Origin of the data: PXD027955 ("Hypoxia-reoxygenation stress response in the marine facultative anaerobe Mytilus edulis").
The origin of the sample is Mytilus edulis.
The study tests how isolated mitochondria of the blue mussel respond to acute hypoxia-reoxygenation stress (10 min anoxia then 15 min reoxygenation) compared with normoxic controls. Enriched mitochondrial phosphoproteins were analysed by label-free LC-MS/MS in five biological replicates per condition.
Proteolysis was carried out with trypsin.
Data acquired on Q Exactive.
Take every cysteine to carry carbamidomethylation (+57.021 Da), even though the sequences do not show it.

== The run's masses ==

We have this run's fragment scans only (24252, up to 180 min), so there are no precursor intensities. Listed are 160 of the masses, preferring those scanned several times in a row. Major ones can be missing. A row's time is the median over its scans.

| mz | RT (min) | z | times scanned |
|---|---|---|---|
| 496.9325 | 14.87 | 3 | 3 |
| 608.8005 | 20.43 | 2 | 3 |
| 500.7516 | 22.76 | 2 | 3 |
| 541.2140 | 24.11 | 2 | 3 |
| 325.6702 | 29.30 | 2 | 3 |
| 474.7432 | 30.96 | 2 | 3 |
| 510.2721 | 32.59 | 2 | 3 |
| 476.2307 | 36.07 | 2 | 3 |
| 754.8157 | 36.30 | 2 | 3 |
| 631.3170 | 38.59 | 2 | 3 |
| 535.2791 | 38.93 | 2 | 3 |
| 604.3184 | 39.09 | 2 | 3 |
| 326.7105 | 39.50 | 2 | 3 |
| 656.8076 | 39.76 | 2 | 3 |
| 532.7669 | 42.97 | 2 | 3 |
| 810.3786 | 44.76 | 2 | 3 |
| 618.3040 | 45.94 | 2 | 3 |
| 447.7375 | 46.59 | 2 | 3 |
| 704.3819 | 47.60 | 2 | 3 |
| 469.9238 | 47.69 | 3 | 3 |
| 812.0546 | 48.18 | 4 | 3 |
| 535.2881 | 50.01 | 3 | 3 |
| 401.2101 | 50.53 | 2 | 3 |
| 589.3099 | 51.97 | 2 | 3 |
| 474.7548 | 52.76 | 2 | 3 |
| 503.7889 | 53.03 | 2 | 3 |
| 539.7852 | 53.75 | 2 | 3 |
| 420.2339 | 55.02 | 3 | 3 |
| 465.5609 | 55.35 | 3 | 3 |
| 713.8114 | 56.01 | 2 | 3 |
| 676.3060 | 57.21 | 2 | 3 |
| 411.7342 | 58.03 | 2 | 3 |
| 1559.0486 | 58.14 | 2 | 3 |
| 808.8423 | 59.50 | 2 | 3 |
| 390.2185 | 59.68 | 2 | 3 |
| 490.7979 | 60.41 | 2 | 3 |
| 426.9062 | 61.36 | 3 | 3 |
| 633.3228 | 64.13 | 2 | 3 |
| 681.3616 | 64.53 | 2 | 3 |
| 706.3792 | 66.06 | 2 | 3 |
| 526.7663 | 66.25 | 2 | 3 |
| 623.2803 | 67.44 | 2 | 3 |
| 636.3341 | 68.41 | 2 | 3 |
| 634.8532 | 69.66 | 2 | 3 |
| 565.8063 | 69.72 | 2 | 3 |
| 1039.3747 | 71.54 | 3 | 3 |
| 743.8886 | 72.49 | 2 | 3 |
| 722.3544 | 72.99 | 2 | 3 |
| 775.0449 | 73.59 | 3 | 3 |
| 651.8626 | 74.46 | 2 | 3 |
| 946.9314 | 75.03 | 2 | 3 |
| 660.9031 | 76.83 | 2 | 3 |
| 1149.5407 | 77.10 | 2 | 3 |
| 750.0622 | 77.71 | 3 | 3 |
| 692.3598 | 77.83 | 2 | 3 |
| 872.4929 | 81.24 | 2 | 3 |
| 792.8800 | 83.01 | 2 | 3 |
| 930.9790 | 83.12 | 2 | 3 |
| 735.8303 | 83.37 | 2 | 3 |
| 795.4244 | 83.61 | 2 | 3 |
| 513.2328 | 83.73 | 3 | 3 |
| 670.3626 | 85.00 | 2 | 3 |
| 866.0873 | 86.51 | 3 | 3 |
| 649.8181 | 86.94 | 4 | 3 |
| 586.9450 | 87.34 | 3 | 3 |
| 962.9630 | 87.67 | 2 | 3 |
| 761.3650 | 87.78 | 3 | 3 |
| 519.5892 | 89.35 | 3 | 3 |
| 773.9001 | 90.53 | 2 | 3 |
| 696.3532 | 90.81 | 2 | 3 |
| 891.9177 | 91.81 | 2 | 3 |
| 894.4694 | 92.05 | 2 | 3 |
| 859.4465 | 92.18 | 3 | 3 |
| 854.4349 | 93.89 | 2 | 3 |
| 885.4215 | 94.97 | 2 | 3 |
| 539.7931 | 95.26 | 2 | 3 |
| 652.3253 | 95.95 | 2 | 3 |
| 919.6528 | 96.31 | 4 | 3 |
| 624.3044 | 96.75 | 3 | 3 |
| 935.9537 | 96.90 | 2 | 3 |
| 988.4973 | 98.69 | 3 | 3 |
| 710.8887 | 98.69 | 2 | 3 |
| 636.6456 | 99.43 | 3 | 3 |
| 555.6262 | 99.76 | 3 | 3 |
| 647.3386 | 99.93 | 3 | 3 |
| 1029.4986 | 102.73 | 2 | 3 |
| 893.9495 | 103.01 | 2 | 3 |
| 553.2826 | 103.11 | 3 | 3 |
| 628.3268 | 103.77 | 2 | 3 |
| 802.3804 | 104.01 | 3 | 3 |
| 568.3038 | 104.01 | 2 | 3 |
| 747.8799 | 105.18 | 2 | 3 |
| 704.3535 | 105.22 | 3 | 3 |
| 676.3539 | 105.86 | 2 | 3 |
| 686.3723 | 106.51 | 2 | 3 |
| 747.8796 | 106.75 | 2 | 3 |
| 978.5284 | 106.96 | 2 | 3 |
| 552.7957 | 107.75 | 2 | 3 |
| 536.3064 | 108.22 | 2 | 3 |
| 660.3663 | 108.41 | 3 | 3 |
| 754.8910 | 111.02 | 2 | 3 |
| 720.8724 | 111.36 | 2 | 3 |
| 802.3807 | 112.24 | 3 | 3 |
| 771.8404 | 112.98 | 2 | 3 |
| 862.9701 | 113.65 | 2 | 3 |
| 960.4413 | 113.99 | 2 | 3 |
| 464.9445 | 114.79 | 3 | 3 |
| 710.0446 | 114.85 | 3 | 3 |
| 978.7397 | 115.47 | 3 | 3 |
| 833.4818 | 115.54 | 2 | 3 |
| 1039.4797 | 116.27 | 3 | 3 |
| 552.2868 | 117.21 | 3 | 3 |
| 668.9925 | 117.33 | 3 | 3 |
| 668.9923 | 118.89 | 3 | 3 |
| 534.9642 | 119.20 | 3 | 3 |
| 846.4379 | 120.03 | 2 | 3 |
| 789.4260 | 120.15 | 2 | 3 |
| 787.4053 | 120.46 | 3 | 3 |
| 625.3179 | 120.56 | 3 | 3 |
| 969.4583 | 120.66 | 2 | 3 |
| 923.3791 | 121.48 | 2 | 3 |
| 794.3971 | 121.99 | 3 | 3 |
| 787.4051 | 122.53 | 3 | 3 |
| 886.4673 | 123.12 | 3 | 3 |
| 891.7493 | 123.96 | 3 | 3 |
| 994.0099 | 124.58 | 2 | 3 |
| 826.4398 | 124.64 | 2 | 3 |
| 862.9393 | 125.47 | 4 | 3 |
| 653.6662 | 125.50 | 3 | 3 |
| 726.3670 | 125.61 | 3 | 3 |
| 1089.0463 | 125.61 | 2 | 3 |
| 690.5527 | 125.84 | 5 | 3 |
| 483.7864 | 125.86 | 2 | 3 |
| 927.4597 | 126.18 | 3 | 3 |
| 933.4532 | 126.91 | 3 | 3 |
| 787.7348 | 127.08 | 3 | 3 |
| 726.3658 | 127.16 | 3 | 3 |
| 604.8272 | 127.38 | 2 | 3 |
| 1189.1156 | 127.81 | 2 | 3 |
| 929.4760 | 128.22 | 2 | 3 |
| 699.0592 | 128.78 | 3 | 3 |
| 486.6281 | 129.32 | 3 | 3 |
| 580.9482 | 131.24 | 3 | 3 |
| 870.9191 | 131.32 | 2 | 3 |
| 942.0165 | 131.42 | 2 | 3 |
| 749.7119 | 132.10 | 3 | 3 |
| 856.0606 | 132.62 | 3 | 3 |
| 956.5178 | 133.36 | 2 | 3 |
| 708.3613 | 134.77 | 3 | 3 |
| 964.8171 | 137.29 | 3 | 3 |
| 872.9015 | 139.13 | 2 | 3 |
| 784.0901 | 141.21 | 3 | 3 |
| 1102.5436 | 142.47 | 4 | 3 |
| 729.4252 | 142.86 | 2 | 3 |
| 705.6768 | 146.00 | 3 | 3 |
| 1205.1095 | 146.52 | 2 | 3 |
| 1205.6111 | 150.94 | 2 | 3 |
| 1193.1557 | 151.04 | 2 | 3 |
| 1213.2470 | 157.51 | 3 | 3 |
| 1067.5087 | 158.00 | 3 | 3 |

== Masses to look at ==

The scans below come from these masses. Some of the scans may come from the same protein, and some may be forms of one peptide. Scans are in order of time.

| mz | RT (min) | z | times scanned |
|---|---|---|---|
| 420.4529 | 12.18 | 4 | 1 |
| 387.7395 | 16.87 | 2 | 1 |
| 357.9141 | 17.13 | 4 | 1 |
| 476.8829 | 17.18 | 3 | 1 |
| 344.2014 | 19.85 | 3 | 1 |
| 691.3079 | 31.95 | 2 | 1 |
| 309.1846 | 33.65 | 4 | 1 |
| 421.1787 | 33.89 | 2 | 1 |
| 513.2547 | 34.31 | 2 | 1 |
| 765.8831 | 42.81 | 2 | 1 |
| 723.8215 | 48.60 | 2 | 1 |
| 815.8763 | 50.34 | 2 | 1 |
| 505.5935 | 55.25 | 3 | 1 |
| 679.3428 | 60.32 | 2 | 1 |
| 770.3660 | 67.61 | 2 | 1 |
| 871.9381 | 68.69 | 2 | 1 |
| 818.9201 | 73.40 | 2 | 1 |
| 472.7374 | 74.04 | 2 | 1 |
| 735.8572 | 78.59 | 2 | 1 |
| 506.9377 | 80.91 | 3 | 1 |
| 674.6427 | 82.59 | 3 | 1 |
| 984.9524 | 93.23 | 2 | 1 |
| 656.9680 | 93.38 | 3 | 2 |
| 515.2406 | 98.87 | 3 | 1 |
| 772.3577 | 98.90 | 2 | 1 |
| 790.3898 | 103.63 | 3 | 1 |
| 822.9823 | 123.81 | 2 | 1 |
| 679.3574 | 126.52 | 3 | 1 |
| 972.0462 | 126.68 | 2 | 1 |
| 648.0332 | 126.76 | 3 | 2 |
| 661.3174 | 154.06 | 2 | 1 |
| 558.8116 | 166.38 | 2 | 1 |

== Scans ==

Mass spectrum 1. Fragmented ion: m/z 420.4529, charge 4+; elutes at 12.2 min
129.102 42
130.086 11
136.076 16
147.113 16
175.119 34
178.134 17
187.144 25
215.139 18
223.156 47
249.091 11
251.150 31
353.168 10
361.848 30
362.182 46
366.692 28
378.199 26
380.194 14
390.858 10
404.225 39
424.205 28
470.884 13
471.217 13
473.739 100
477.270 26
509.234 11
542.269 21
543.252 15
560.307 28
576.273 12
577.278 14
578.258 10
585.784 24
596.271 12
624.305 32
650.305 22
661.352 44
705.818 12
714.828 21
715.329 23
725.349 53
Proposed sequence: HIEESHVDRGDTQR
Posterior probability: 99%
Alternatives: n/a
Source protein: ARHGEF7 (MEDL_40554, A0A8S3T1V7)
Labelled peaks: {"175.119": "y1 +R", "404.225": "y3 +TQ", "576.273": "y5 +GD", "366.692": "y6++ +R", "424.205": "y7++ +D", "473.739": "y8++ +V", "542.269": "y9++ +H", "361.848": "y9+++", "585.784": "y10++ +S", "390.858": "y10+++", "650.305": "y11++ +E", "714.828": "y12++ +E", "251.150": "b2 +HI", "380.194": "b3 +E", "509.234": "b4 +E", "596.271": "b5 +S", "705.818": "y12-H2O++", "362.182": "b3-H2O", "578.258": "b5-H2O", "223.156": "a2", "715.329": "y12++ isotope"}

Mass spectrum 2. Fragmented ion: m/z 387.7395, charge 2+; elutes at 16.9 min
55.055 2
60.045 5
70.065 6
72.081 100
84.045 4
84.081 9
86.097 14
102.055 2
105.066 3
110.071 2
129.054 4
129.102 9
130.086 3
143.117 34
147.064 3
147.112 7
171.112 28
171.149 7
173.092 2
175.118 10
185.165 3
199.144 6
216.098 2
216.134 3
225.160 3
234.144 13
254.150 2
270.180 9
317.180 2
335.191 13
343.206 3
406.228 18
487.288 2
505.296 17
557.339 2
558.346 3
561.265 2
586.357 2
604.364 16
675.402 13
Proposed sequence: VAVVATSK
Posterior probability: 99%
Alternatives: n/a
Source protein: Dynamin-like GTPase OPA1, mitochondrial (MEDL_40727, A0A8S3TBF0)
Labelled peaks: {"147.112": "y1 +K", "234.144": "y2 +S", "335.191": "y3 +T", "406.228": "y4 +A", "505.296": "y5 +V", "604.364": "y6 +V", "675.402": "y7 +A", "171.112": "b2 +VA", "270.180": "b3 +V", "129.102": "y1-H2O", "130.086": "y1-NH3", "216.134": "y2-H2O", "317.180": "y3-H2O", "487.288": "y5-H2O", "586.357": "y6-H2O", "143.117": "a2", "171.149": "VV-CO internal", "173.092": "AT internal", "199.144": "VV internal", "60.045": "imm. S", "72.081": "imm. V", "84.081": "imm. K-NH3"}

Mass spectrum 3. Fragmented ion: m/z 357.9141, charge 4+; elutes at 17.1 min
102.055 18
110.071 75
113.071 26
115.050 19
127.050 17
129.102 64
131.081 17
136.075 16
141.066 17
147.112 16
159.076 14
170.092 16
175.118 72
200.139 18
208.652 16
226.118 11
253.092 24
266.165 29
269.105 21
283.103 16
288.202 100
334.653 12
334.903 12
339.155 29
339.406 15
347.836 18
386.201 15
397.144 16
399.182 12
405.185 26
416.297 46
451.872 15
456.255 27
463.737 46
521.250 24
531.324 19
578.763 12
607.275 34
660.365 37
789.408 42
Proposed sequence: GGTGDDHEEDKLR
Posterior probability: 99%
Alternatives: n/a
Source protein: Guanine nucleotide-binding protein G(s) subunit alpha (MEDL_2526, A0A8S3PWI3)
Labelled peaks: {"175.118": "y1 +R", "288.202": "y2 +L", "416.297": "y3 +K", "208.652": "y3++", "531.324": "y4 +D", "266.165": "y4++", "660.365": "y5 +E", "789.408": "y6 +E", "463.737": "y7++ +H", "521.250": "y8++ +D", "347.836": "y8+++", "578.763": "y9++ +D", "607.275": "y10++ +G", "405.185": "y10+++", "115.050": "b2 +GG", "200.139": "y3-NH3++", "386.201": "y6-H2O++", "131.081": "GT-CO internal", "141.066": "GT-H2O internal", "159.076": "GT internal", "253.092": "DH internal", "102.055": "imm. E", "110.071": "imm. H"}

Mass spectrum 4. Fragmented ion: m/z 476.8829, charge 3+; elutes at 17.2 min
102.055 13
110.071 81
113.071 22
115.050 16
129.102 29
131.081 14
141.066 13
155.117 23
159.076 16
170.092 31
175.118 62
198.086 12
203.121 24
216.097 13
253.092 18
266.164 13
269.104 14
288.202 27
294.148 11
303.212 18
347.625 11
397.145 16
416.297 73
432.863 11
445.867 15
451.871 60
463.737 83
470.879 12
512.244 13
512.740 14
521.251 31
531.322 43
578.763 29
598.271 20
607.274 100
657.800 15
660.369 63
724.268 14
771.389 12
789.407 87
The same neutral mass as scan 3, at another charge and at about the same time. Shared peaks include scan 3's y4, y4++, y5, y6, y7++, y8++, y9++ and y10++.
Proposed sequence: GGTGDDHEEDKLR
Posterior probability: 99%
Alternatives: n/a
Source protein: Guanine nucleotide-binding protein G(s) subunit alpha (MEDL_2526, A0A8S3PWI3)
Labelled peaks: {"175.118": "y1 +R", "288.202": "y2 +L", "416.297": "y3 +K", "531.322": "y4 +D", "266.164": "y4++", "660.369": "y5 +E", "789.407": "y6 +E", "463.737": "y7++ +H", "521.251": "y8++ +D", "578.763": "y9++ +D", "607.274": "y10++ +G", "657.800": "y11++ +T", "115.050": "b2 +GG", "216.097": "b3 +T", "512.244": "y8-H2O++", "512.740": "y8-NH3++", "598.271": "y10-H2O++", "198.086": "b3-H2O", "470.879": "precursor-H2O+++", "131.081": "GT-CO internal", "141.066": "GT-H2O internal", "159.076": "GT internal", "253.092": "DH internal", "102.055": "imm. E", "110.071": "imm. H"}

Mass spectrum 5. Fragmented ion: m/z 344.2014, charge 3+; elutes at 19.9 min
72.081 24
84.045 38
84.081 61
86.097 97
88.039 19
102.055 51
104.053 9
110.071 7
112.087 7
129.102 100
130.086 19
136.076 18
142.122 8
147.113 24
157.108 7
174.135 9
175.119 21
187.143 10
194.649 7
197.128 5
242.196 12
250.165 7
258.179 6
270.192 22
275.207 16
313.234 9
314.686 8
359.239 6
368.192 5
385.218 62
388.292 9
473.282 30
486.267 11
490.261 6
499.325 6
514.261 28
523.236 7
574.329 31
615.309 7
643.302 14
Proposed sequence: RIDEELKK
Posterior probability: 99%
Alternatives: n/a
Source protein: Guanine nucleotide-binding protein G(s) subunit alpha (MEDL_2526, A0A8S3PWI3)
Labelled peaks: {"147.113": "y1 +K", "275.207": "y2 +K", "388.292": "y3 +L", "194.649": "y3++", "270.192": "b2 +RI", "385.218": "b3 +D", "514.261": "b4 +E", "643.302": "b5 +E", "129.102": "y1-H2O", "130.086": "y1-NH3", "258.179": "y2-NH3", "499.325": "y4-H2O", "250.165": "y4-H2O++", "314.686": "y5-H2O++", "368.192": "b3-NH3", "242.196": "a2", "486.267": "a4", "615.309": "a5", "84.045": "imm. E-H2O", "84.081": "imm. K-NH3", "86.097": "imm. L/I", "88.039": "imm. D", "102.055": "imm. E", "112.087": "imm. R-NH3"}

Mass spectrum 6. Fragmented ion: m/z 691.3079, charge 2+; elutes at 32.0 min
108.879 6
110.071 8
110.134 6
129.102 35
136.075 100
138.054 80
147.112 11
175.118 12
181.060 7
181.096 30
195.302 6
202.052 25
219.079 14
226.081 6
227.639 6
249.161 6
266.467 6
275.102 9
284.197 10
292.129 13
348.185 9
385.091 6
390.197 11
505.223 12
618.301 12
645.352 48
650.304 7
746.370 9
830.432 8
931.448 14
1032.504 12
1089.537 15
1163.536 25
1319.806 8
Proposed sequence: AM(ox)MTNAQLDNEK
Posterior probability: 99%
Alternatives: n/a
Source protein: Leucine-rich repeat flightless-interacting protein 2 (MEDL_53540, A0A8S3U5X9)
Labelled peaks: {"147.112": "y1 +K", "390.197": "y3 +NE", "505.223": "y4 +D", "618.301": "y5 +L", "746.370": "y6 +Q", "931.448": "y8 +NA", "1032.504": "y9 +T", "1163.536": "y10 +M", "219.079": "b2 +AM(ox)", "129.102": "y1-H2O"}

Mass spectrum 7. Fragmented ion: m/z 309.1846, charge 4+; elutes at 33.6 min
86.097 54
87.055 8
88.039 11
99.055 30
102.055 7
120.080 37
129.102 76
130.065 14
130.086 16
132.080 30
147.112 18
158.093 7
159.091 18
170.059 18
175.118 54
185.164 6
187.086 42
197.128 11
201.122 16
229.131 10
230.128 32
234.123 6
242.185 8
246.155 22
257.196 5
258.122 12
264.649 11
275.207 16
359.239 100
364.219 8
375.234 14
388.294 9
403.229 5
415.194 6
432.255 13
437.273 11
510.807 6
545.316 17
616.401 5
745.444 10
Proposed sequence: VNFKEEVIKK
Posterior probability: 99%
Alternatives: n/a
Source protein: DUOX (MEDL_49121, A0A8S3TS27)
Labelled peaks: {"147.112": "y1 +K", "275.207": "y2 +K", "388.294": "y3 +I", "616.401": "y5 +EV", "745.444": "y6 +E", "437.273": "y7++ +K", "510.807": "y8++ +F", "129.102": "y1-H2O", "130.086": "y1-NH3", "257.196": "y2-H2O", "364.219": "y6-H2O++", "86.097": "imm. L/I", "87.055": "imm. N", "102.055": "imm. E", "120.080": "imm. F"}

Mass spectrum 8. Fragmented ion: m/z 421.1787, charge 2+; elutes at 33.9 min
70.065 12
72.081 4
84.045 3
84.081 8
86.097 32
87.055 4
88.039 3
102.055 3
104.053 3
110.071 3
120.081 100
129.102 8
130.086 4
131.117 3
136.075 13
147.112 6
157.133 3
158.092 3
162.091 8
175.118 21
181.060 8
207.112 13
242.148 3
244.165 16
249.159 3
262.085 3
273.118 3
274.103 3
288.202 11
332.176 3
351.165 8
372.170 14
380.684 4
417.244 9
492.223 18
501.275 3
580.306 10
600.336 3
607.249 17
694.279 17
Proposed sequence: FSDAMDR
Posterior probability: 98%
Alternatives: n/a
Source protein: DUOX (MEDL_49121, A0A8S3TS27)
Labelled peaks: {"175.118": "y1 +R", "492.223": "y4 +AMD", "607.249": "y5 +D", "694.279": "y6 +S", "158.092": "y1-NH3", "273.118": "y2-NH3", "207.112": "a2", "274.103": "SDA internal", "88.039": "imm. D", "104.053": "imm. M", "120.081": "imm. F"}

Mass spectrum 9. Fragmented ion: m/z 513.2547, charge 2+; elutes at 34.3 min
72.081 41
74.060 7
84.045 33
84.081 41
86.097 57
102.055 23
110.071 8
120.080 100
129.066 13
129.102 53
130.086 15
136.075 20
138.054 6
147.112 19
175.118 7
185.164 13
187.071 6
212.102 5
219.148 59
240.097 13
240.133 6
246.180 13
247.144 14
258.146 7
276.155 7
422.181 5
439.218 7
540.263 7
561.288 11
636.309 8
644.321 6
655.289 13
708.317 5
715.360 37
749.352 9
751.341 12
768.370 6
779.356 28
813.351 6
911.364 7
Proposed sequence: FVAM(ox)GEEVK
Posterior probability: 99%
Alternatives: n/a
Source protein: Translocation protein SEC62 (MEDL_47116, A0A8S3U0C8)
Labelled peaks: {"147.112": "y1 +K", "246.180": "y2 +V", "561.288": "y5 +GEE", "708.317": "y6 +M(ox)", "779.356": "y7 +A", "247.144": "b2 +FV", "129.102": "y1-H2O", "130.086": "y1-NH3", "644.321": "y6-CH4SO", "715.360": "y7-CH4SO", "219.148": "a2", "187.071": "GE internal", "72.081": "imm. V", "84.045": "imm. E-H2O", "84.081": "imm. K-NH3", "102.055": "imm. E", "120.080": "imm. F"}

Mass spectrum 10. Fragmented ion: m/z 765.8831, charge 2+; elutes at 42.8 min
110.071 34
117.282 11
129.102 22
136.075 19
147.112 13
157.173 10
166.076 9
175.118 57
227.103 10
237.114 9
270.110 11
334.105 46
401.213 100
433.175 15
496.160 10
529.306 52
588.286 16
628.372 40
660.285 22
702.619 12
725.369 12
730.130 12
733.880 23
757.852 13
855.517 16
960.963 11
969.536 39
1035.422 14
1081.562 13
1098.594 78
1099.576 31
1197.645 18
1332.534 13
Proposed sequence: ADM(ox)VENNLVKPER
Posterior probability: 99%
Alternatives: n/a
Source protein: Dynamin-like GTPase OPA1, mitochondrial (MEDL_40727, A0A8S3TBF0)
Labelled peaks: {"175.118": "y1 +R", "401.213": "y3 +PE", "529.306": "y4 +K", "628.372": "y5 +V", "855.517": "y7 +NL", "969.536": "y8 +N", "1098.594": "y9 +E", "1197.645": "y10 +V", "334.105": "b3 +ADM(ox)", "433.175": "b4 +V", "1081.562": "y9-NH3", "270.110": "b3-CH4SO", "733.880": "precursor-CH4SO++", "227.103": "PE internal"}

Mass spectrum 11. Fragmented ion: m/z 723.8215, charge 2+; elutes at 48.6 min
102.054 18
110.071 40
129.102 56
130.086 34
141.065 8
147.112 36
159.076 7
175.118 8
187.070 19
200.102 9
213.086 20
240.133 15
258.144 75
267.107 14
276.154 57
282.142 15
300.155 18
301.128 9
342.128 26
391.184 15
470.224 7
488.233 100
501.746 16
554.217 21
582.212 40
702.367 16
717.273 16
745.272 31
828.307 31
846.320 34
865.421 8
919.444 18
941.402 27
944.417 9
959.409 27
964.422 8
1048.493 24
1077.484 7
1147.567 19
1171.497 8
Proposed sequence: GEEEHYTIPDEK
Posterior probability: 99%
Alternatives: n/a
Source protein: Phosphoinositide phospholipase C (MEDL_26753, A0A8S3RT83)
Labelled peaks: {"147.112": "y1 +K", "276.154": "y2 +E", "391.184": "y3 +D", "488.233": "y4 +P", "702.367": "y6 +TI", "865.421": "y7 +Y", "501.746": "y8++ +H", "187.070": "b2 +GE", "582.212": "b5 +EEH", "745.272": "b6 +Y", "846.320": "b7 +T", "959.409": "b8 +I", "1171.497": "b10 +PD", "129.102": "y1-H2O", "130.086": "y1-NH3", "258.144": "y2-H2O", "470.224": "y4-H2O", "828.307": "b7-H2O", "941.402": "b8-H2O", "159.076": "a2", "554.217": "a5", "213.086": "PD internal", "267.107": "EH internal", "301.128": "HY internal", "342.128": "PDE internal", "102.054": "imm. E", "110.071": "imm. H"}

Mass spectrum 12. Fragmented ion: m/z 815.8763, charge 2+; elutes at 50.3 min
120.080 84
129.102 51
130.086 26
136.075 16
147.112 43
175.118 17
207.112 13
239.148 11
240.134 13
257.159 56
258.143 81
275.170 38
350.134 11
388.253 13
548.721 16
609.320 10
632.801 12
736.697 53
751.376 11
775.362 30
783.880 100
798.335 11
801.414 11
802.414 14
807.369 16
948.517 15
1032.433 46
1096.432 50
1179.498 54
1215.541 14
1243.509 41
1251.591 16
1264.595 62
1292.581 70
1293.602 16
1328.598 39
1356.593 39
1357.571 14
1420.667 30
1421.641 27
Proposed sequence: FSDAM(ox)DRQEFIQK
Posterior probability: 99%
Alternatives: n/a
Source protein: DUOX (MEDL_49121, A0A8S3TS27)
Labelled peaks: {"147.112": "y1 +K", "275.170": "y2 +Q", "388.253": "y3 +I", "948.517": "y7", "350.134": "b3 +FSD", "1096.432": "b9", "548.721": "b9++", "1243.509": "b10 +F", "1356.593": "b11 +I", "129.102": "y1-H2O", "130.086": "y1-NH3", "257.159": "y2-H2O", "258.143": "y2-NH3", "1264.595": "y10-NH3", "632.801": "y10-NH3++", "1032.433": "b9-CH4SO", "1179.498": "b10-CH4SO", "1292.581": "b11-CH4SO", "207.112": "a2", "1328.598": "a11", "783.880": "precursor-CH4SO++", "807.369": "precursor-NH3++", "120.080": "imm. F"}

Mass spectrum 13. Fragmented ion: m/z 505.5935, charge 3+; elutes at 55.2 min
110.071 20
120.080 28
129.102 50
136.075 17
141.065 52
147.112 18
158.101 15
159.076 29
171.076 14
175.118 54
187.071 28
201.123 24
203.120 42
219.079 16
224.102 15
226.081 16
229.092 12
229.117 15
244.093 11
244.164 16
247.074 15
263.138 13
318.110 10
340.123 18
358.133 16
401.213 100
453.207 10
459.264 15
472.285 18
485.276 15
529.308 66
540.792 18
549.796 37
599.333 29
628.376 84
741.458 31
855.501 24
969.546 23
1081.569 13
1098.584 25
Compared with scan 10, the neutral mass is about 15.99 Da lighter. The peaks in common include scan 10's y1, y3, y4, y5, y7, y8 and y9. Moved by the same mass: scan 10's b3 to 318.110.
Proposed sequence: ADMVENNLVKPER
Posterior probability: 99%
Alternatives: n/a
Source protein: Dynamin-like GTPase OPA1, mitochondrial (MEDL_40727, A0A8S3TBF0)
Labelled peaks: {"175.118": "y1 +R", "401.213": "y3 +PE", "529.308": "y4 +K", "628.376": "y5 +V", "741.458": "y6 +L", "855.501": "y7 +N", "969.546": "y8 +N", "485.276": "y8++", "1098.584": "y9 +E", "549.796": "y9++", "599.333": "y10++ +V", "187.071": "b2 +AD", "318.110": "b3 +M", "1081.569": "y9-NH3", "540.792": "y9-H2O++", "159.076": "a2", "201.123": "VE-CO internal", "219.079": "DM-CO internal", "226.081": "EN-H2O internal", "229.092": "NN internal", "229.117": "VE internal", "244.093": "EN internal", "247.074": "DM internal", "340.123": "ENN-H2O internal", "358.133": "ENN internal"}

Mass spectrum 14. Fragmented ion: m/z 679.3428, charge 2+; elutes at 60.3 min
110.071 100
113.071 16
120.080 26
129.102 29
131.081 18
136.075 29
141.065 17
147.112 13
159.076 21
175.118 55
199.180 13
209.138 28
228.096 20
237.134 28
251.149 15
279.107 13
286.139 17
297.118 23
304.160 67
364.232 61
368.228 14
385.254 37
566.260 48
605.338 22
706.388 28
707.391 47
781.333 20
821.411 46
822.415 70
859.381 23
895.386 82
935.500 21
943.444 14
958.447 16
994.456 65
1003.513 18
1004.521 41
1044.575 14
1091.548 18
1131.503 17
Proposed sequence: ILHVNGFSADER
Posterior probability: 90%
Alternatives: n/a
Source protein: Guanine nucleotide-binding protein G(s) subunit alpha (MEDL_2526, A0A8S3PWI3)
Labelled peaks: {"175.118": "y1 +R", "304.160": "y2 +E", "895.386": "y8", "994.456": "y9 +V", "1131.503": "y10 +H", "566.260": "y10++", "364.232": "b3 +ILH", "199.180": "a2", "131.081": "SA-CO internal", "141.065": "SA-H2O internal", "159.076": "SA internal", "209.138": "HV-CO internal", "237.134": "HV internal", "251.149": "LH internal", "110.071": "imm. H", "120.080": "imm. F"}

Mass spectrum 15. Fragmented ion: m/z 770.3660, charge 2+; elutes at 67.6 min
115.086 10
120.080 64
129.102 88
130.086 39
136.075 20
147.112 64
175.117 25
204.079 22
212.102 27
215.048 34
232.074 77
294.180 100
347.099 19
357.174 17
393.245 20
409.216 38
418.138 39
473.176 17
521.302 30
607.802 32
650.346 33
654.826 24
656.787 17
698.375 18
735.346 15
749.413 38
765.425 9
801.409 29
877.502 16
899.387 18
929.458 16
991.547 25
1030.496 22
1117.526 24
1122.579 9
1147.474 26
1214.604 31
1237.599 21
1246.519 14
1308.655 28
Proposed sequence: ACADMNKVEGAVFK
Posterior probability: 99%
Alternatives: n/a
Source protein: DUOX (MEDL_49121, A0A8S3TS27)
Labelled peaks: {"147.112": "y1 +K", "294.180": "y2 +F", "393.245": "y3 +V", "521.302": "y5 +GA", "650.346": "y6 +E", "749.413": "y7 +V", "877.502": "y8 +K", "991.547": "y9 +N", "1122.579": "y10 +M", "1237.599": "y11 +D", "1308.655": "y12 +A", "654.826": "y12++", "232.074": "b2 +AC", "418.138": "b4 +AD", "1147.474": "b11", "129.102": "y1-H2O", "130.086": "y1-NH3", "204.079": "a2", "347.099": "CAD internal", "357.174": "VEGA internal", "120.080": "imm. F"}

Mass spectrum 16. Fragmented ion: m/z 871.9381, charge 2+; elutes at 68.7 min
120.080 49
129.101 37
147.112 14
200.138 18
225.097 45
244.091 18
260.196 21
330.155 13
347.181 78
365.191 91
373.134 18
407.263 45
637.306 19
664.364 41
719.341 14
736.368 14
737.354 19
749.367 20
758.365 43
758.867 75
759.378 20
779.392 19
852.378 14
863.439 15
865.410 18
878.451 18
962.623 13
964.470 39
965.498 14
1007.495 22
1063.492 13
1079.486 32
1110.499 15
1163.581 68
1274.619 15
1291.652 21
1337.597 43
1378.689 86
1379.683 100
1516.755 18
Proposed sequence: NLHSQGVEVDQEFIK
Posterior probability: 99%
Alternatives: n/a
Source protein: Dynamin-like GTPase OPA1, mitochondrial (MEDL_40727, A0A8S3TBF0)
Labelled peaks: {"147.112": "y1 +K", "260.196": "y2 +I", "407.263": "y3 +F", "664.364": "y5 +QE", "779.392": "y6 +D", "878.451": "y7 +V", "1007.495": "y8 +E", "1163.581": "y10 +GV", "1291.652": "y11 +Q", "1378.689": "y12 +S", "758.365": "y13++ +H", "365.191": "b3 +NLH", "637.306": "b6 +SQG", "736.368": "b7 +V", "865.410": "b8 +E", "964.470": "b9 +V", "1079.486": "b10 +D", "129.101": "y1-H2O", "1274.619": "y11-NH3", "749.367": "y13-H2O++", "347.181": "b3-H2O", "719.341": "b7-NH3", "200.138": "a2", "863.439": "precursor-NH3++", "225.097": "HS internal", "244.091": "DQ internal", "373.134": "DQE internal", "120.080": "imm. F", "758.867": "y13++ isotope", "1379.683": "y12 isotope"}

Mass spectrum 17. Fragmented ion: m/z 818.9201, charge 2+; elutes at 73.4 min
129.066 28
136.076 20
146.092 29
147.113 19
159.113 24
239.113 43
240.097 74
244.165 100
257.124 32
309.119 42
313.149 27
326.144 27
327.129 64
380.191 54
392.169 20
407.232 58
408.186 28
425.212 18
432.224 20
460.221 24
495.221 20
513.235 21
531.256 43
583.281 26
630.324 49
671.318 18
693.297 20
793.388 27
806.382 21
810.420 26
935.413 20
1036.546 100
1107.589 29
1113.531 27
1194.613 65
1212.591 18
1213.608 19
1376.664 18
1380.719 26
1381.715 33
Proposed sequence: QQSVSAPTNFAVYPK
Posterior probability: 99%
Alternatives: n/a
Source protein: DUOX (MEDL_49121, A0A8S3TS27)
Labelled peaks: {"147.113": "y1 +K", "244.165": "y2 +P", "407.232": "y3 +Y", "1036.546": "y9", "1107.589": "y10 +A", "1194.613": "y11 +S", "1380.719": "y13 +SV", "257.124": "b2 +QQ", "239.113": "b2-H2O", "240.097": "b2-NH3", "326.144": "b3-H2O", "327.129": "b3-NH3", "425.212": "b4-H2O", "513.235": "b5-NH3", "583.281": "b6-H2O", "1113.531": "b11-H2O", "1212.591": "b12-H2O", "1376.664": "b13-NH3", "313.149": "PTN internal", "432.224": "NFAV internal", "460.221": "PTNF internal", "531.256": "PTNFA internal", "630.324": "PTNFAV internal", "136.076": "imm. Y", "1381.715": "y13 isotope"}

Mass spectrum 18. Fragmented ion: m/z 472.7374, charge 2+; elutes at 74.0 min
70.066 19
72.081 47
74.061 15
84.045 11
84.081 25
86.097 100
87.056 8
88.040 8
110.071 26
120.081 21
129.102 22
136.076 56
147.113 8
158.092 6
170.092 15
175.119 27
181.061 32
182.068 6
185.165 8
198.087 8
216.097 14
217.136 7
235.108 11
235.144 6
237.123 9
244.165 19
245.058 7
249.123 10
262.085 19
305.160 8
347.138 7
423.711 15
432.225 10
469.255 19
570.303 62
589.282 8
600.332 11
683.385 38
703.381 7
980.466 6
Proposed sequence: NM(ox)ITFFR
Posterior probability: 99%
Alternatives: n/a
Source protein: DUOX (MEDL_49121, A0A8S3TS27)
Labelled peaks: {"175.119": "y1 +R", "469.255": "y3 +FF", "570.303": "y4 +T", "683.385": "y5 +I", "262.085": "b2 +NM(ox)", "158.092": "y1-NH3", "305.160": "y2-NH3", "198.087": "b2-CH4SO", "245.058": "b2-NH3", "87.056": "a1", "249.123": "TF internal", "74.061": "imm. T", "86.097": "imm. L/I", "120.081": "imm. F"}

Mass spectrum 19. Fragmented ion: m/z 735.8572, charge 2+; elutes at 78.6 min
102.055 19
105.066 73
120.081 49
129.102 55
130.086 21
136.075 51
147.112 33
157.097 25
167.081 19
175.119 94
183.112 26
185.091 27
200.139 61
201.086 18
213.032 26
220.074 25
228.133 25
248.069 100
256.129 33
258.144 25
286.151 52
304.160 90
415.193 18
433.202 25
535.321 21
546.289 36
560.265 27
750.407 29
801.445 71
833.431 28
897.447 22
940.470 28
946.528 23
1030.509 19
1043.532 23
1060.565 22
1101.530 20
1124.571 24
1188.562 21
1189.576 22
Proposed sequence: SCVNLM(ox)NTFLQK
Posterior probability: 99%
Alternatives: n/a
Source protein: Translocation protein SEC62 (MEDL_47116, A0A8S3U0C8)
Labelled peaks: {"147.112": "y1 +K", "535.321": "y4 +FLQ", "750.407": "y6 +NT", "897.447": "y7 +M(ox)", "1124.571": "y9 +NL", "248.069": "b2 +SC", "129.102": "y1-H2O", "130.086": "y1-NH3", "258.144": "y2-NH3", "946.528": "y8-CH4SO", "220.074": "a2", "120.081": "imm. F"}

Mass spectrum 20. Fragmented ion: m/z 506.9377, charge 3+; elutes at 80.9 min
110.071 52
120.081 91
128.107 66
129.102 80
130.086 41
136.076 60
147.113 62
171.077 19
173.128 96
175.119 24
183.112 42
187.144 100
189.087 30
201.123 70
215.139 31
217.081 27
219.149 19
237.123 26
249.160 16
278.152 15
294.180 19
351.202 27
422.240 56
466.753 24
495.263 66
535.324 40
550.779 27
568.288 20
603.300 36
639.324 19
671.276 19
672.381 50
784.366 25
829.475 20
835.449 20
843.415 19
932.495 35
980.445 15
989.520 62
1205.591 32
Proposed sequence: VTLSEGPYHIAGFK
Posterior probability: 99%
Alternatives: n/a
Source protein: Dynamin-like GTPase OPA1, mitochondrial (MEDL_40727, A0A8S3TBF0)
Labelled peaks: {"147.113": "y1 +K", "294.180": "y2 +F", "351.202": "y3 +G", "422.240": "y4 +A", "535.324": "y5 +I", "672.381": "y6 +H", "835.449": "y7 +Y", "932.495": "y8 +P", "466.753": "y8++", "989.520": "y9 +G", "495.263": "y9++", "1205.591": "y11 +SE", "603.300": "y11++", "201.123": "b2 +VT", "129.102": "y1-H2O", "130.086": "y1-NH3", "550.779": "y10-H2O++", "183.112": "b2-H2O", "173.128": "a2", "187.144": "TL-CO internal", "189.087": "SE-CO internal", "215.139": "TL internal", "217.081": "SE internal", "639.324": "PYHIAG internal", "110.071": "imm. H", "120.081": "imm. F", "136.076": "imm. Y"}

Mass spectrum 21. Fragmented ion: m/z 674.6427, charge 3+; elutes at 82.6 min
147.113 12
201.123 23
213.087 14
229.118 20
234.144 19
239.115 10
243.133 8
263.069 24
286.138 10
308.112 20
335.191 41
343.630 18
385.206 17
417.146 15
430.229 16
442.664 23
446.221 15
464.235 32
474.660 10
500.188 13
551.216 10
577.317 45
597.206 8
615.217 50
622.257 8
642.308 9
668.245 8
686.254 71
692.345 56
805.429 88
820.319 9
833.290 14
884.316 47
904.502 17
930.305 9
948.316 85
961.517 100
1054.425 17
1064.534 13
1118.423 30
Proposed sequence: HTNM(ox)DAM(ox)DLGVLDIETSK
Posterior probability: 99%
Alternatives: n/a
Source protein: DUOX (MEDL_49121, A0A8S3TS27)
Labelled peaks: {"147.113": "y1 +K", "234.144": "y2 +S", "335.191": "y3 +T", "464.235": "y4 +E", "577.317": "y5 +I", "692.345": "y6 +D", "805.429": "y7 +L", "904.502": "y8 +V", "961.517": "y9 +G", "239.115": "b2 +HT", "500.188": "b4 +NM(ox)", "615.217": "b5 +D", "308.112": "b5++", "686.254": "b6 +A", "343.630": "b6++", "833.290": "b7 +M(ox)", "417.146": "b7++", "948.316": "b8 +D", "474.660": "b8++", "1118.423": "b10 +LG", "446.221": "y4-H2O", "551.216": "b5-CH4SO", "597.206": "b5-H2O", "622.257": "b6-CH4SO", "668.245": "b6-H2O", "884.316": "b8-CH4SO", "930.305": "b8-H2O", "1054.425": "b10-CH4SO", "201.123": "DL-CO internal", "229.118": "DL internal", "243.133": "IE internal", "263.069": "M(ox)D internal", "286.138": "DLG internal", "385.206": "DLGV internal"}

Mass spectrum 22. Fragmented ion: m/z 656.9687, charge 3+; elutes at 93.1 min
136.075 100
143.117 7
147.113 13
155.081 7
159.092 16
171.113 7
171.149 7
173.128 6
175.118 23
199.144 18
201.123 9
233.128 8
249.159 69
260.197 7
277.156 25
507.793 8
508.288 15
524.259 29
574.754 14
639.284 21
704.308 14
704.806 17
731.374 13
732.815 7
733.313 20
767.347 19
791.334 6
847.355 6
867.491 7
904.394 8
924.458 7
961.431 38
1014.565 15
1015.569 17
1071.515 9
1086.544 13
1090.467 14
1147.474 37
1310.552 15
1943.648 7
Proposed sequence: LYLDGPYGEGHQDWYR
Posterior probability: 99%
Alternatives: n/a
Source protein: DUOX (MEDL_49121, A0A8S3TS27)
Labelled peaks: {"175.118": "y1 +R", "524.259": "y3 +WY", "639.284": "y4 +D", "767.347": "y5 +Q", "904.394": "y6 +H", "961.431": "y7 +G", "1090.467": "y8 +E", "1147.474": "y9 +G", "1310.552": "y10 +Y", "704.308": "y11++ +P", "732.815": "y12++ +G", "277.156": "b2 +LY", "249.159": "a2", "155.081": "GP internal", "136.075": "imm. Y", "159.092": "imm. W", "704.806": "y11++ isotope"}

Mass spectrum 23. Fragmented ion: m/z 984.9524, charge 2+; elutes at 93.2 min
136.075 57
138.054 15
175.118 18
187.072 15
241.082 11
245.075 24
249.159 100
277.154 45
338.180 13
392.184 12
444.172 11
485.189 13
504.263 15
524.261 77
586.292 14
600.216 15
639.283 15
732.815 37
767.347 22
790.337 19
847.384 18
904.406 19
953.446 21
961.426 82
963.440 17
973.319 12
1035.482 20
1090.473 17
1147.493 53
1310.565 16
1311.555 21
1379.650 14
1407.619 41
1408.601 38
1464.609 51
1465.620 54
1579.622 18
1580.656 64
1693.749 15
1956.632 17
Same neutral mass as scan 22, at another charge and at about the same time. Recurring here: scan 22's y4, y5, y6, y7, y8, y9, y10 and y12++.
Proposed sequence: LYLDGPYGEGHQDWYR
Posterior probability: 99%
Alternatives: n/a
Source protein: DUOX (MEDL_49121, A0A8S3TS27)
Labelled peaks: {"175.118": "y1 +R", "338.180": "y2 +Y", "524.261": "y3 +W", "639.283": "y4 +D", "767.347": "y5 +Q", "904.406": "y6 +H", "961.426": "y7 +G", "1090.473": "y8 +E", "1147.493": "y9 +G", "1310.565": "y10 +Y", "1407.619": "y11 +P", "1464.609": "y12 +G", "732.815": "y12++", "790.337": "y13++ +D", "277.154": "b2 +LY", "249.159": "a2", "187.072": "GE internal", "392.184": "YLD internal", "136.075": "imm. Y", "1465.620": "y12 isotope"}

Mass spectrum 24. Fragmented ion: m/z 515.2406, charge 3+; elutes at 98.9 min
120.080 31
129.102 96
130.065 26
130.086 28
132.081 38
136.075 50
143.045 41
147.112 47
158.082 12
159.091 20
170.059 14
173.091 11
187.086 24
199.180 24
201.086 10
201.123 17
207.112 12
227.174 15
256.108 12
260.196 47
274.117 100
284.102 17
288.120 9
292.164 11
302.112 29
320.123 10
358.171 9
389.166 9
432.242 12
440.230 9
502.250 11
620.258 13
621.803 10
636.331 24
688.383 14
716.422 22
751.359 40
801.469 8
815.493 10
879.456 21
Proposed sequence: unknown

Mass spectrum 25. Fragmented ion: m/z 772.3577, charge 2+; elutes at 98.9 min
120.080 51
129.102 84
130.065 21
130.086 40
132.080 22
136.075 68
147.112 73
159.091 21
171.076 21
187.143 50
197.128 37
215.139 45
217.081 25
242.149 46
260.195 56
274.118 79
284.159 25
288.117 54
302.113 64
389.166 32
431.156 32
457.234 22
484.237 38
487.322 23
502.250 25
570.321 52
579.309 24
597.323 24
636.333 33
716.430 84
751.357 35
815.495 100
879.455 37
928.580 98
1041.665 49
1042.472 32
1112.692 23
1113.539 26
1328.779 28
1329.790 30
Proposed sequence: none found

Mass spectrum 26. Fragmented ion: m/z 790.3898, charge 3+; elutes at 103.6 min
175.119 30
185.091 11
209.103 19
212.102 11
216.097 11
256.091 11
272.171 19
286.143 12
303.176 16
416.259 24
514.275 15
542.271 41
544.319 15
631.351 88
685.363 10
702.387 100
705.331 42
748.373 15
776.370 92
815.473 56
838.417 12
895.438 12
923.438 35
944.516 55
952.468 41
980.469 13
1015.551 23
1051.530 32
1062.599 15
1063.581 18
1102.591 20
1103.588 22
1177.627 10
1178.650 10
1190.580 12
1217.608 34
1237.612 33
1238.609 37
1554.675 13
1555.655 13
Proposed sequence: SIKTGSSSGSNSSSTGEEERLLR
Posterior probability: 45%
Alternatives: n/a
Source protein: EF-hand domain-containing protein (MEDL_11982, A0A8S3QW44), if the peptide is right
Labelled peaks: {"175.119": "y1 +R", "815.473": "y6", "944.516": "y7 +E", "1102.591": "y9 +TG", "748.373": "b8", "1554.675": "b17", "1103.588": "y9 isotope"}

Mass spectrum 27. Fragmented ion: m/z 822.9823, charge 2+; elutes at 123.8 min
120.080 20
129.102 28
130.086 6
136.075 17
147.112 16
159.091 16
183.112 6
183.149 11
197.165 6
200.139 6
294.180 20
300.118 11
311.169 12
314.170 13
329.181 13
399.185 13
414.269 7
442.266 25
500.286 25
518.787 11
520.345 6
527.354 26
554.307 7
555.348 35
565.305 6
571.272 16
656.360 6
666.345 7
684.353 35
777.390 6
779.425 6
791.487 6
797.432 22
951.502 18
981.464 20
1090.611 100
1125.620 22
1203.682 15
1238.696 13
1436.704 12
Proposed sequence: KAELLPSDVTALIFK
Posterior probability: 99%
Alternatives: n/a
Source protein: DUOX (MEDL_49121, A0A8S3TS27)
Labelled peaks: {"147.112": "y1 +K", "294.180": "y2 +F", "520.345": "y4 +LI", "1090.611": "y10", "1203.682": "y11 +L", "200.139": "b2 +KA", "329.181": "b3 +E", "442.266": "b4 +L", "555.348": "b5 +L", "1125.620": "b11", "1238.696": "b12 +L", "129.102": "y1-H2O", "130.086": "y1-NH3", "183.112": "b2-NH3", "311.169": "b3-H2O", "518.787": "b10-H2O++", "554.307": "b11-H2O++", "414.269": "a4", "527.354": "a5", "300.118": "PSD internal", "314.170": "AEL internal", "399.185": "PSDV internal", "571.272": "PSDVTA internal", "120.080": "imm. F"}

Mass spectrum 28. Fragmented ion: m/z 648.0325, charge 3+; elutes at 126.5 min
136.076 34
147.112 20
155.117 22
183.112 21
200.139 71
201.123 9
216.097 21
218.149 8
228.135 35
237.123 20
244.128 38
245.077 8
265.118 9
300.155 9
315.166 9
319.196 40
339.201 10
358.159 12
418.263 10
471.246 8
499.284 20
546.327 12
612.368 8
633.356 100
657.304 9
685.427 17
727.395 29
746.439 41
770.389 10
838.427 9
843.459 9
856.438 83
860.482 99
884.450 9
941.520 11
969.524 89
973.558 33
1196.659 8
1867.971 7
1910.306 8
Proposed sequence: AKGEILDEIINLSQVTAK
Posterior probability: 99%
Alternatives: n/a
Source protein: Dynamin-like GTPase OPA1, mitochondrial (MEDL_40727, A0A8S3TBF0)
Labelled peaks: {"147.112": "y1 +K", "218.149": "y2 +A", "319.196": "y3 +T", "418.263": "y4 +V", "546.327": "y5 +Q", "633.356": "y6 +S", "746.439": "y7 +L", "860.482": "y8 +N", "973.558": "y9 +I", "843.459": "y15++", "200.139": "b2 +AK", "499.284": "b5 +GEI", "612.368": "b6 +L", "727.395": "b7 +D", "856.438": "b8 +E", "969.524": "b9 +I", "1196.659": "b11 +IN", "201.123": "y2-NH3", "183.112": "b2-NH3", "838.427": "b8-H2O", "216.097": "SQ internal", "228.135": "IN internal", "245.077": "DE internal", "300.155": "GEI internal", "315.166": "KGE internal", "358.159": "LDE internal", "471.246": "EILD internal"}

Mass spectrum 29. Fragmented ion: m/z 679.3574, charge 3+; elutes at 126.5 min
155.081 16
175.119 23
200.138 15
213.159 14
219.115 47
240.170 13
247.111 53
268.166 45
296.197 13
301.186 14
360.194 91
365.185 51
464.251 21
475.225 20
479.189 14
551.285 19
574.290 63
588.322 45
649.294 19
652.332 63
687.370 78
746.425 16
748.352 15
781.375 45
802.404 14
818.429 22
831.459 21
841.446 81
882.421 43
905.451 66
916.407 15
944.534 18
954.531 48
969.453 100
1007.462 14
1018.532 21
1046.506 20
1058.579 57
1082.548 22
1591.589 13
Proposed sequence: M(ox)VLVDLPGIISTETSVM(ox)AK
Posterior probability: 99%
Alternatives: n/a
Source protein: Dynamin-like GTPase OPA1, mitochondrial (MEDL_40727, A0A8S3TBF0)
Labelled peaks: {"365.185": "y3 +M(ox)AK", "464.251": "y4 +V", "551.285": "y5 +S", "652.332": "y6 +T", "781.375": "y7 +E", "882.421": "y8 +T", "969.453": "y9 +S", "247.111": "b2 +M(ox)V", "360.194": "b3 +L", "574.290": "b5 +VD", "687.370": "b6 +L", "841.446": "b8 +PG", "954.531": "b9 +I", "200.138": "y2-H2O", "301.186": "y3-CH4SO", "818.429": "y8-CH4SO", "905.451": "y9-CH4SO", "296.197": "b3-CH4SO", "219.115": "a2", "1018.532": "precursor++", "155.081": "PG internal", "213.159": "VL internal", "268.166": "LPG internal"}

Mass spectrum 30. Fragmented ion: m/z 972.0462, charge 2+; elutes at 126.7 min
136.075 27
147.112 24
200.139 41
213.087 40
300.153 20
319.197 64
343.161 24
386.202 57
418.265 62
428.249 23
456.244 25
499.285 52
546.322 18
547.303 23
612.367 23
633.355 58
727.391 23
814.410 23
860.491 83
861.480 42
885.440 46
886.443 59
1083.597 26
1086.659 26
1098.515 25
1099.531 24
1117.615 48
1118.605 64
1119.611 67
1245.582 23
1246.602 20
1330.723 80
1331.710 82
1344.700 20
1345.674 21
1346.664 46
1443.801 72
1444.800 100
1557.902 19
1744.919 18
Proposed sequence: AKGEILDEIINLSQVTAK as its M+1 isotope
Posterior probability: 99%
Alternatives: n/a
Source protein: Dynamin-like GTPase OPA1, mitochondrial (MEDL_40727, A0A8S3TBF0)
Labelled peaks: {"147.112": "y1 +K", "319.197": "y3 +TA", "418.265": "y4 +V", "546.322": "y5 +Q", "633.355": "y6 +S", "1086.659": "y10", "1330.723": "y12 +DE", "1443.801": "y13 +L", "200.139": "b2 +AK", "386.202": "b4 +GE", "499.285": "b5 +I", "612.367": "b6 +L", "727.391": "b7 +D", "300.153": "GEI internal", "428.249": "KGEI internal", "1444.800": "y13 isotope"}

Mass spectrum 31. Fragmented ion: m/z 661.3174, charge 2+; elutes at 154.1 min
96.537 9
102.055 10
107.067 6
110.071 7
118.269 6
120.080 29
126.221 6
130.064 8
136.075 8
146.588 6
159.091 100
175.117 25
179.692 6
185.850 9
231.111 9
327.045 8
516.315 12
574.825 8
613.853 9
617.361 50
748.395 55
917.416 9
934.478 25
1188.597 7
Proposed sequence: (pyro)-QFEWMTDIIR
Posterior probability: 99%
Alternatives: n/a
Source protein: DUOX (MEDL_49121, A0A8S3TS27)
Labelled peaks: {"175.117": "y1 +R", "516.315": "y4 +DII", "617.361": "y5 +T", "748.395": "y6 +M", "934.478": "y7 +W", "231.111": "a2", "102.055": "imm. E", "120.080": "imm. F", "159.091": "imm. W"}

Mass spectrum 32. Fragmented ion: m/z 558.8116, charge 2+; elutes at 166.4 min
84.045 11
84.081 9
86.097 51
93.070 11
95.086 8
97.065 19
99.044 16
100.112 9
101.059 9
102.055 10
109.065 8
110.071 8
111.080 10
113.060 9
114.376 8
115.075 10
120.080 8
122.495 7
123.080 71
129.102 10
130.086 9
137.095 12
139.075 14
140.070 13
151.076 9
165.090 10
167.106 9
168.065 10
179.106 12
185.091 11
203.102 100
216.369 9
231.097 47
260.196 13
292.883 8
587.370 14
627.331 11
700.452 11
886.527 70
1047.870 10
Proposed sequence: TEGEIDLVLK
Posterior probability: 90%
Alternatives: n/a
Source protein: DUOX (MEDL_49121, A0A8S3TS27)
Labelled peaks: {"260.196": "y2 +LK", "587.370": "y5 +DLV", "700.452": "y6 +I", "886.527": "y8 +GE", "231.097": "b2 +TE", "129.102": "y1-H2O", "130.086": "y1-NH3", "203.102": "a2", "84.045": "imm. E-H2O", "84.081": "imm. K-NH3", "86.097": "imm. L/I", "102.055": "imm. E"}

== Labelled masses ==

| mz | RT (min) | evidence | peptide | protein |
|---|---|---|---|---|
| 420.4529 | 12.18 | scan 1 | HIEESHVDRGDTQR | ARHGEF7 (A0A8S3T1V7) |
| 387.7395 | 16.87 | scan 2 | VAVVATSK | Dynamin-like GTPase OPA1, mitochondrial (A0A8S3TBF0) |
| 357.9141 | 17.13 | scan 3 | GGTGDDHEEDKLR | Guanine nucleotide-binding protein G(s) subunit alpha (A0A8S3PWI3) |
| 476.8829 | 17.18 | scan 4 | GGTGDDHEEDKLR | Guanine nucleotide-binding protein G(s) subunit alpha (A0A8S3PWI3) |
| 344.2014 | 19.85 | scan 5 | RIDEELKK | Guanine nucleotide-binding protein G(s) subunit alpha (A0A8S3PWI3) |
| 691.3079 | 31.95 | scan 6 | AM(ox)MTNAQLDNEK | Leucine-rich repeat flightless-interacting protein 2 (A0A8S3U5X9) |
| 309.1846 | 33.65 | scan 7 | VNFKEEVIKK | DUOX (A0A8S3TS27) |
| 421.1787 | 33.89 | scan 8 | FSDAMDR | DUOX (A0A8S3TS27) |
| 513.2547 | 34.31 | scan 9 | FVAM(ox)GEEVK | Translocation protein SEC62 (A0A8S3U0C8) |
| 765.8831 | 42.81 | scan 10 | ADM(ox)VENNLVKPER | Dynamin-like GTPase OPA1, mitochondrial (A0A8S3TBF0) |
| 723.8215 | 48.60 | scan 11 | GEEEHYTIPDEK | Phosphoinositide phospholipase C (A0A8S3RT83) |
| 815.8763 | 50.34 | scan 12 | FSDAM(ox)DRQEFIQK | DUOX (A0A8S3TS27) |
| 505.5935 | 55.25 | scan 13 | ADMVENNLVKPER | Dynamin-like GTPase OPA1, mitochondrial (A0A8S3TBF0) |
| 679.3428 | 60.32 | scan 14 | ILHVNGFSADER | Guanine nucleotide-binding protein G(s) subunit alpha (A0A8S3PWI3) |
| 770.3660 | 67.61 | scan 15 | ACADMNKVEGAVFK | DUOX (A0A8S3TS27) |
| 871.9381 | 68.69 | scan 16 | NLHSQGVEVDQEFIK | Dynamin-like GTPase OPA1, mitochondrial (A0A8S3TBF0) |
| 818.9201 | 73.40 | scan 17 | QQSVSAPTNFAVYPK | DUOX (A0A8S3TS27) |
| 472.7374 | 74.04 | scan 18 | NM(ox)ITFFR | DUOX (A0A8S3TS27) |
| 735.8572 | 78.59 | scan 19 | SCVNLM(ox)NTFLQK | Translocation protein SEC62 (A0A8S3U0C8) |
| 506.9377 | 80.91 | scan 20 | VTLSEGPYHIAGFK | Dynamin-like GTPase OPA1, mitochondrial (A0A8S3TBF0) |
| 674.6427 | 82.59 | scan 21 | HTNM(ox)DAM(ox)DLGVLDIETSK | DUOX (A0A8S3TS27) |
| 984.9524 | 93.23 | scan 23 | LYLDGPYGEGHQDWYR | DUOX (A0A8S3TS27) |
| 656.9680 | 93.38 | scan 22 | LYLDGPYGEGHQDWYR | DUOX (A0A8S3TS27) |
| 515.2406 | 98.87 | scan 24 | unknown | - |
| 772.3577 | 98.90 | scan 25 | unknown | - |
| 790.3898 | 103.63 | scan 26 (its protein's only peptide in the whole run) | SIKTGSSSGSNSSSTGEEERLLR (only a guess) | EF-hand domain-containing protein (A0A8S3QW44), if the peptide is right (rests on one peptide) |
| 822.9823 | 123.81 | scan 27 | KAELLPSDVTALIFK | DUOX (A0A8S3TS27) |
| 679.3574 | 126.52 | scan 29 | M(ox)VLVDLPGIISTETSVM(ox)AK | Dynamin-like GTPase OPA1, mitochondrial (A0A8S3TBF0) |
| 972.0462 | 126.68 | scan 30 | AKGEILDEIINLSQVTAK as its M+1 isotope | Dynamin-like GTPase OPA1, mitochondrial (A0A8S3TBF0) |
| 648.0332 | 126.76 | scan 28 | AKGEILDEIINLSQVTAK | Dynamin-like GTPase OPA1, mitochondrial (A0A8S3TBF0) |
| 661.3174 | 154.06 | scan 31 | (pyro)-QFEWMTDIIR | DUOX (A0A8S3TS27) |
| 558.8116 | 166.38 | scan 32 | TEGEIDLVLK | DUOX (A0A8S3TS27) |

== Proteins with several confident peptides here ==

- Scans 2, 10, 13, 16, 20, 28, 29 and 30: 6 peptides of Dynamin-like GTPase OPA1, mitochondrial (MEDL_40727, A0A8S3TBF0). These scans cover residues 81-94, 146-164, 221-233, 349-366, 455-462 and 573-587 of its 713 residues.
- Scans 3, 4, 5 and 14: 3 peptides of Guanine nucleotide-binding protein G(s) subunit alpha (MEDL_2526, A0A8S3PWI3). These scans cover residues 8-20, 26-33 and 63-74 of its 193 residues.
- Scans 7, 8, 12, 15, 17, 18, 21, 22, 23, 27, 31 and 32: 11 peptides of DUOX (MEDL_49121, A0A8S3TS27). These scans cover residues 232-254, 269-278, 304-321, 512-526, 609-615, 779-793, 864-879, 929-938 and 1033-1046 of its 1052 residues.
- Scans 9 and 19: 2 peptides of Translocation protein SEC62 (MEDL_47116, A0A8S3U0C8). These scans cover residues 146-154 and 185-196 of its 495 residues.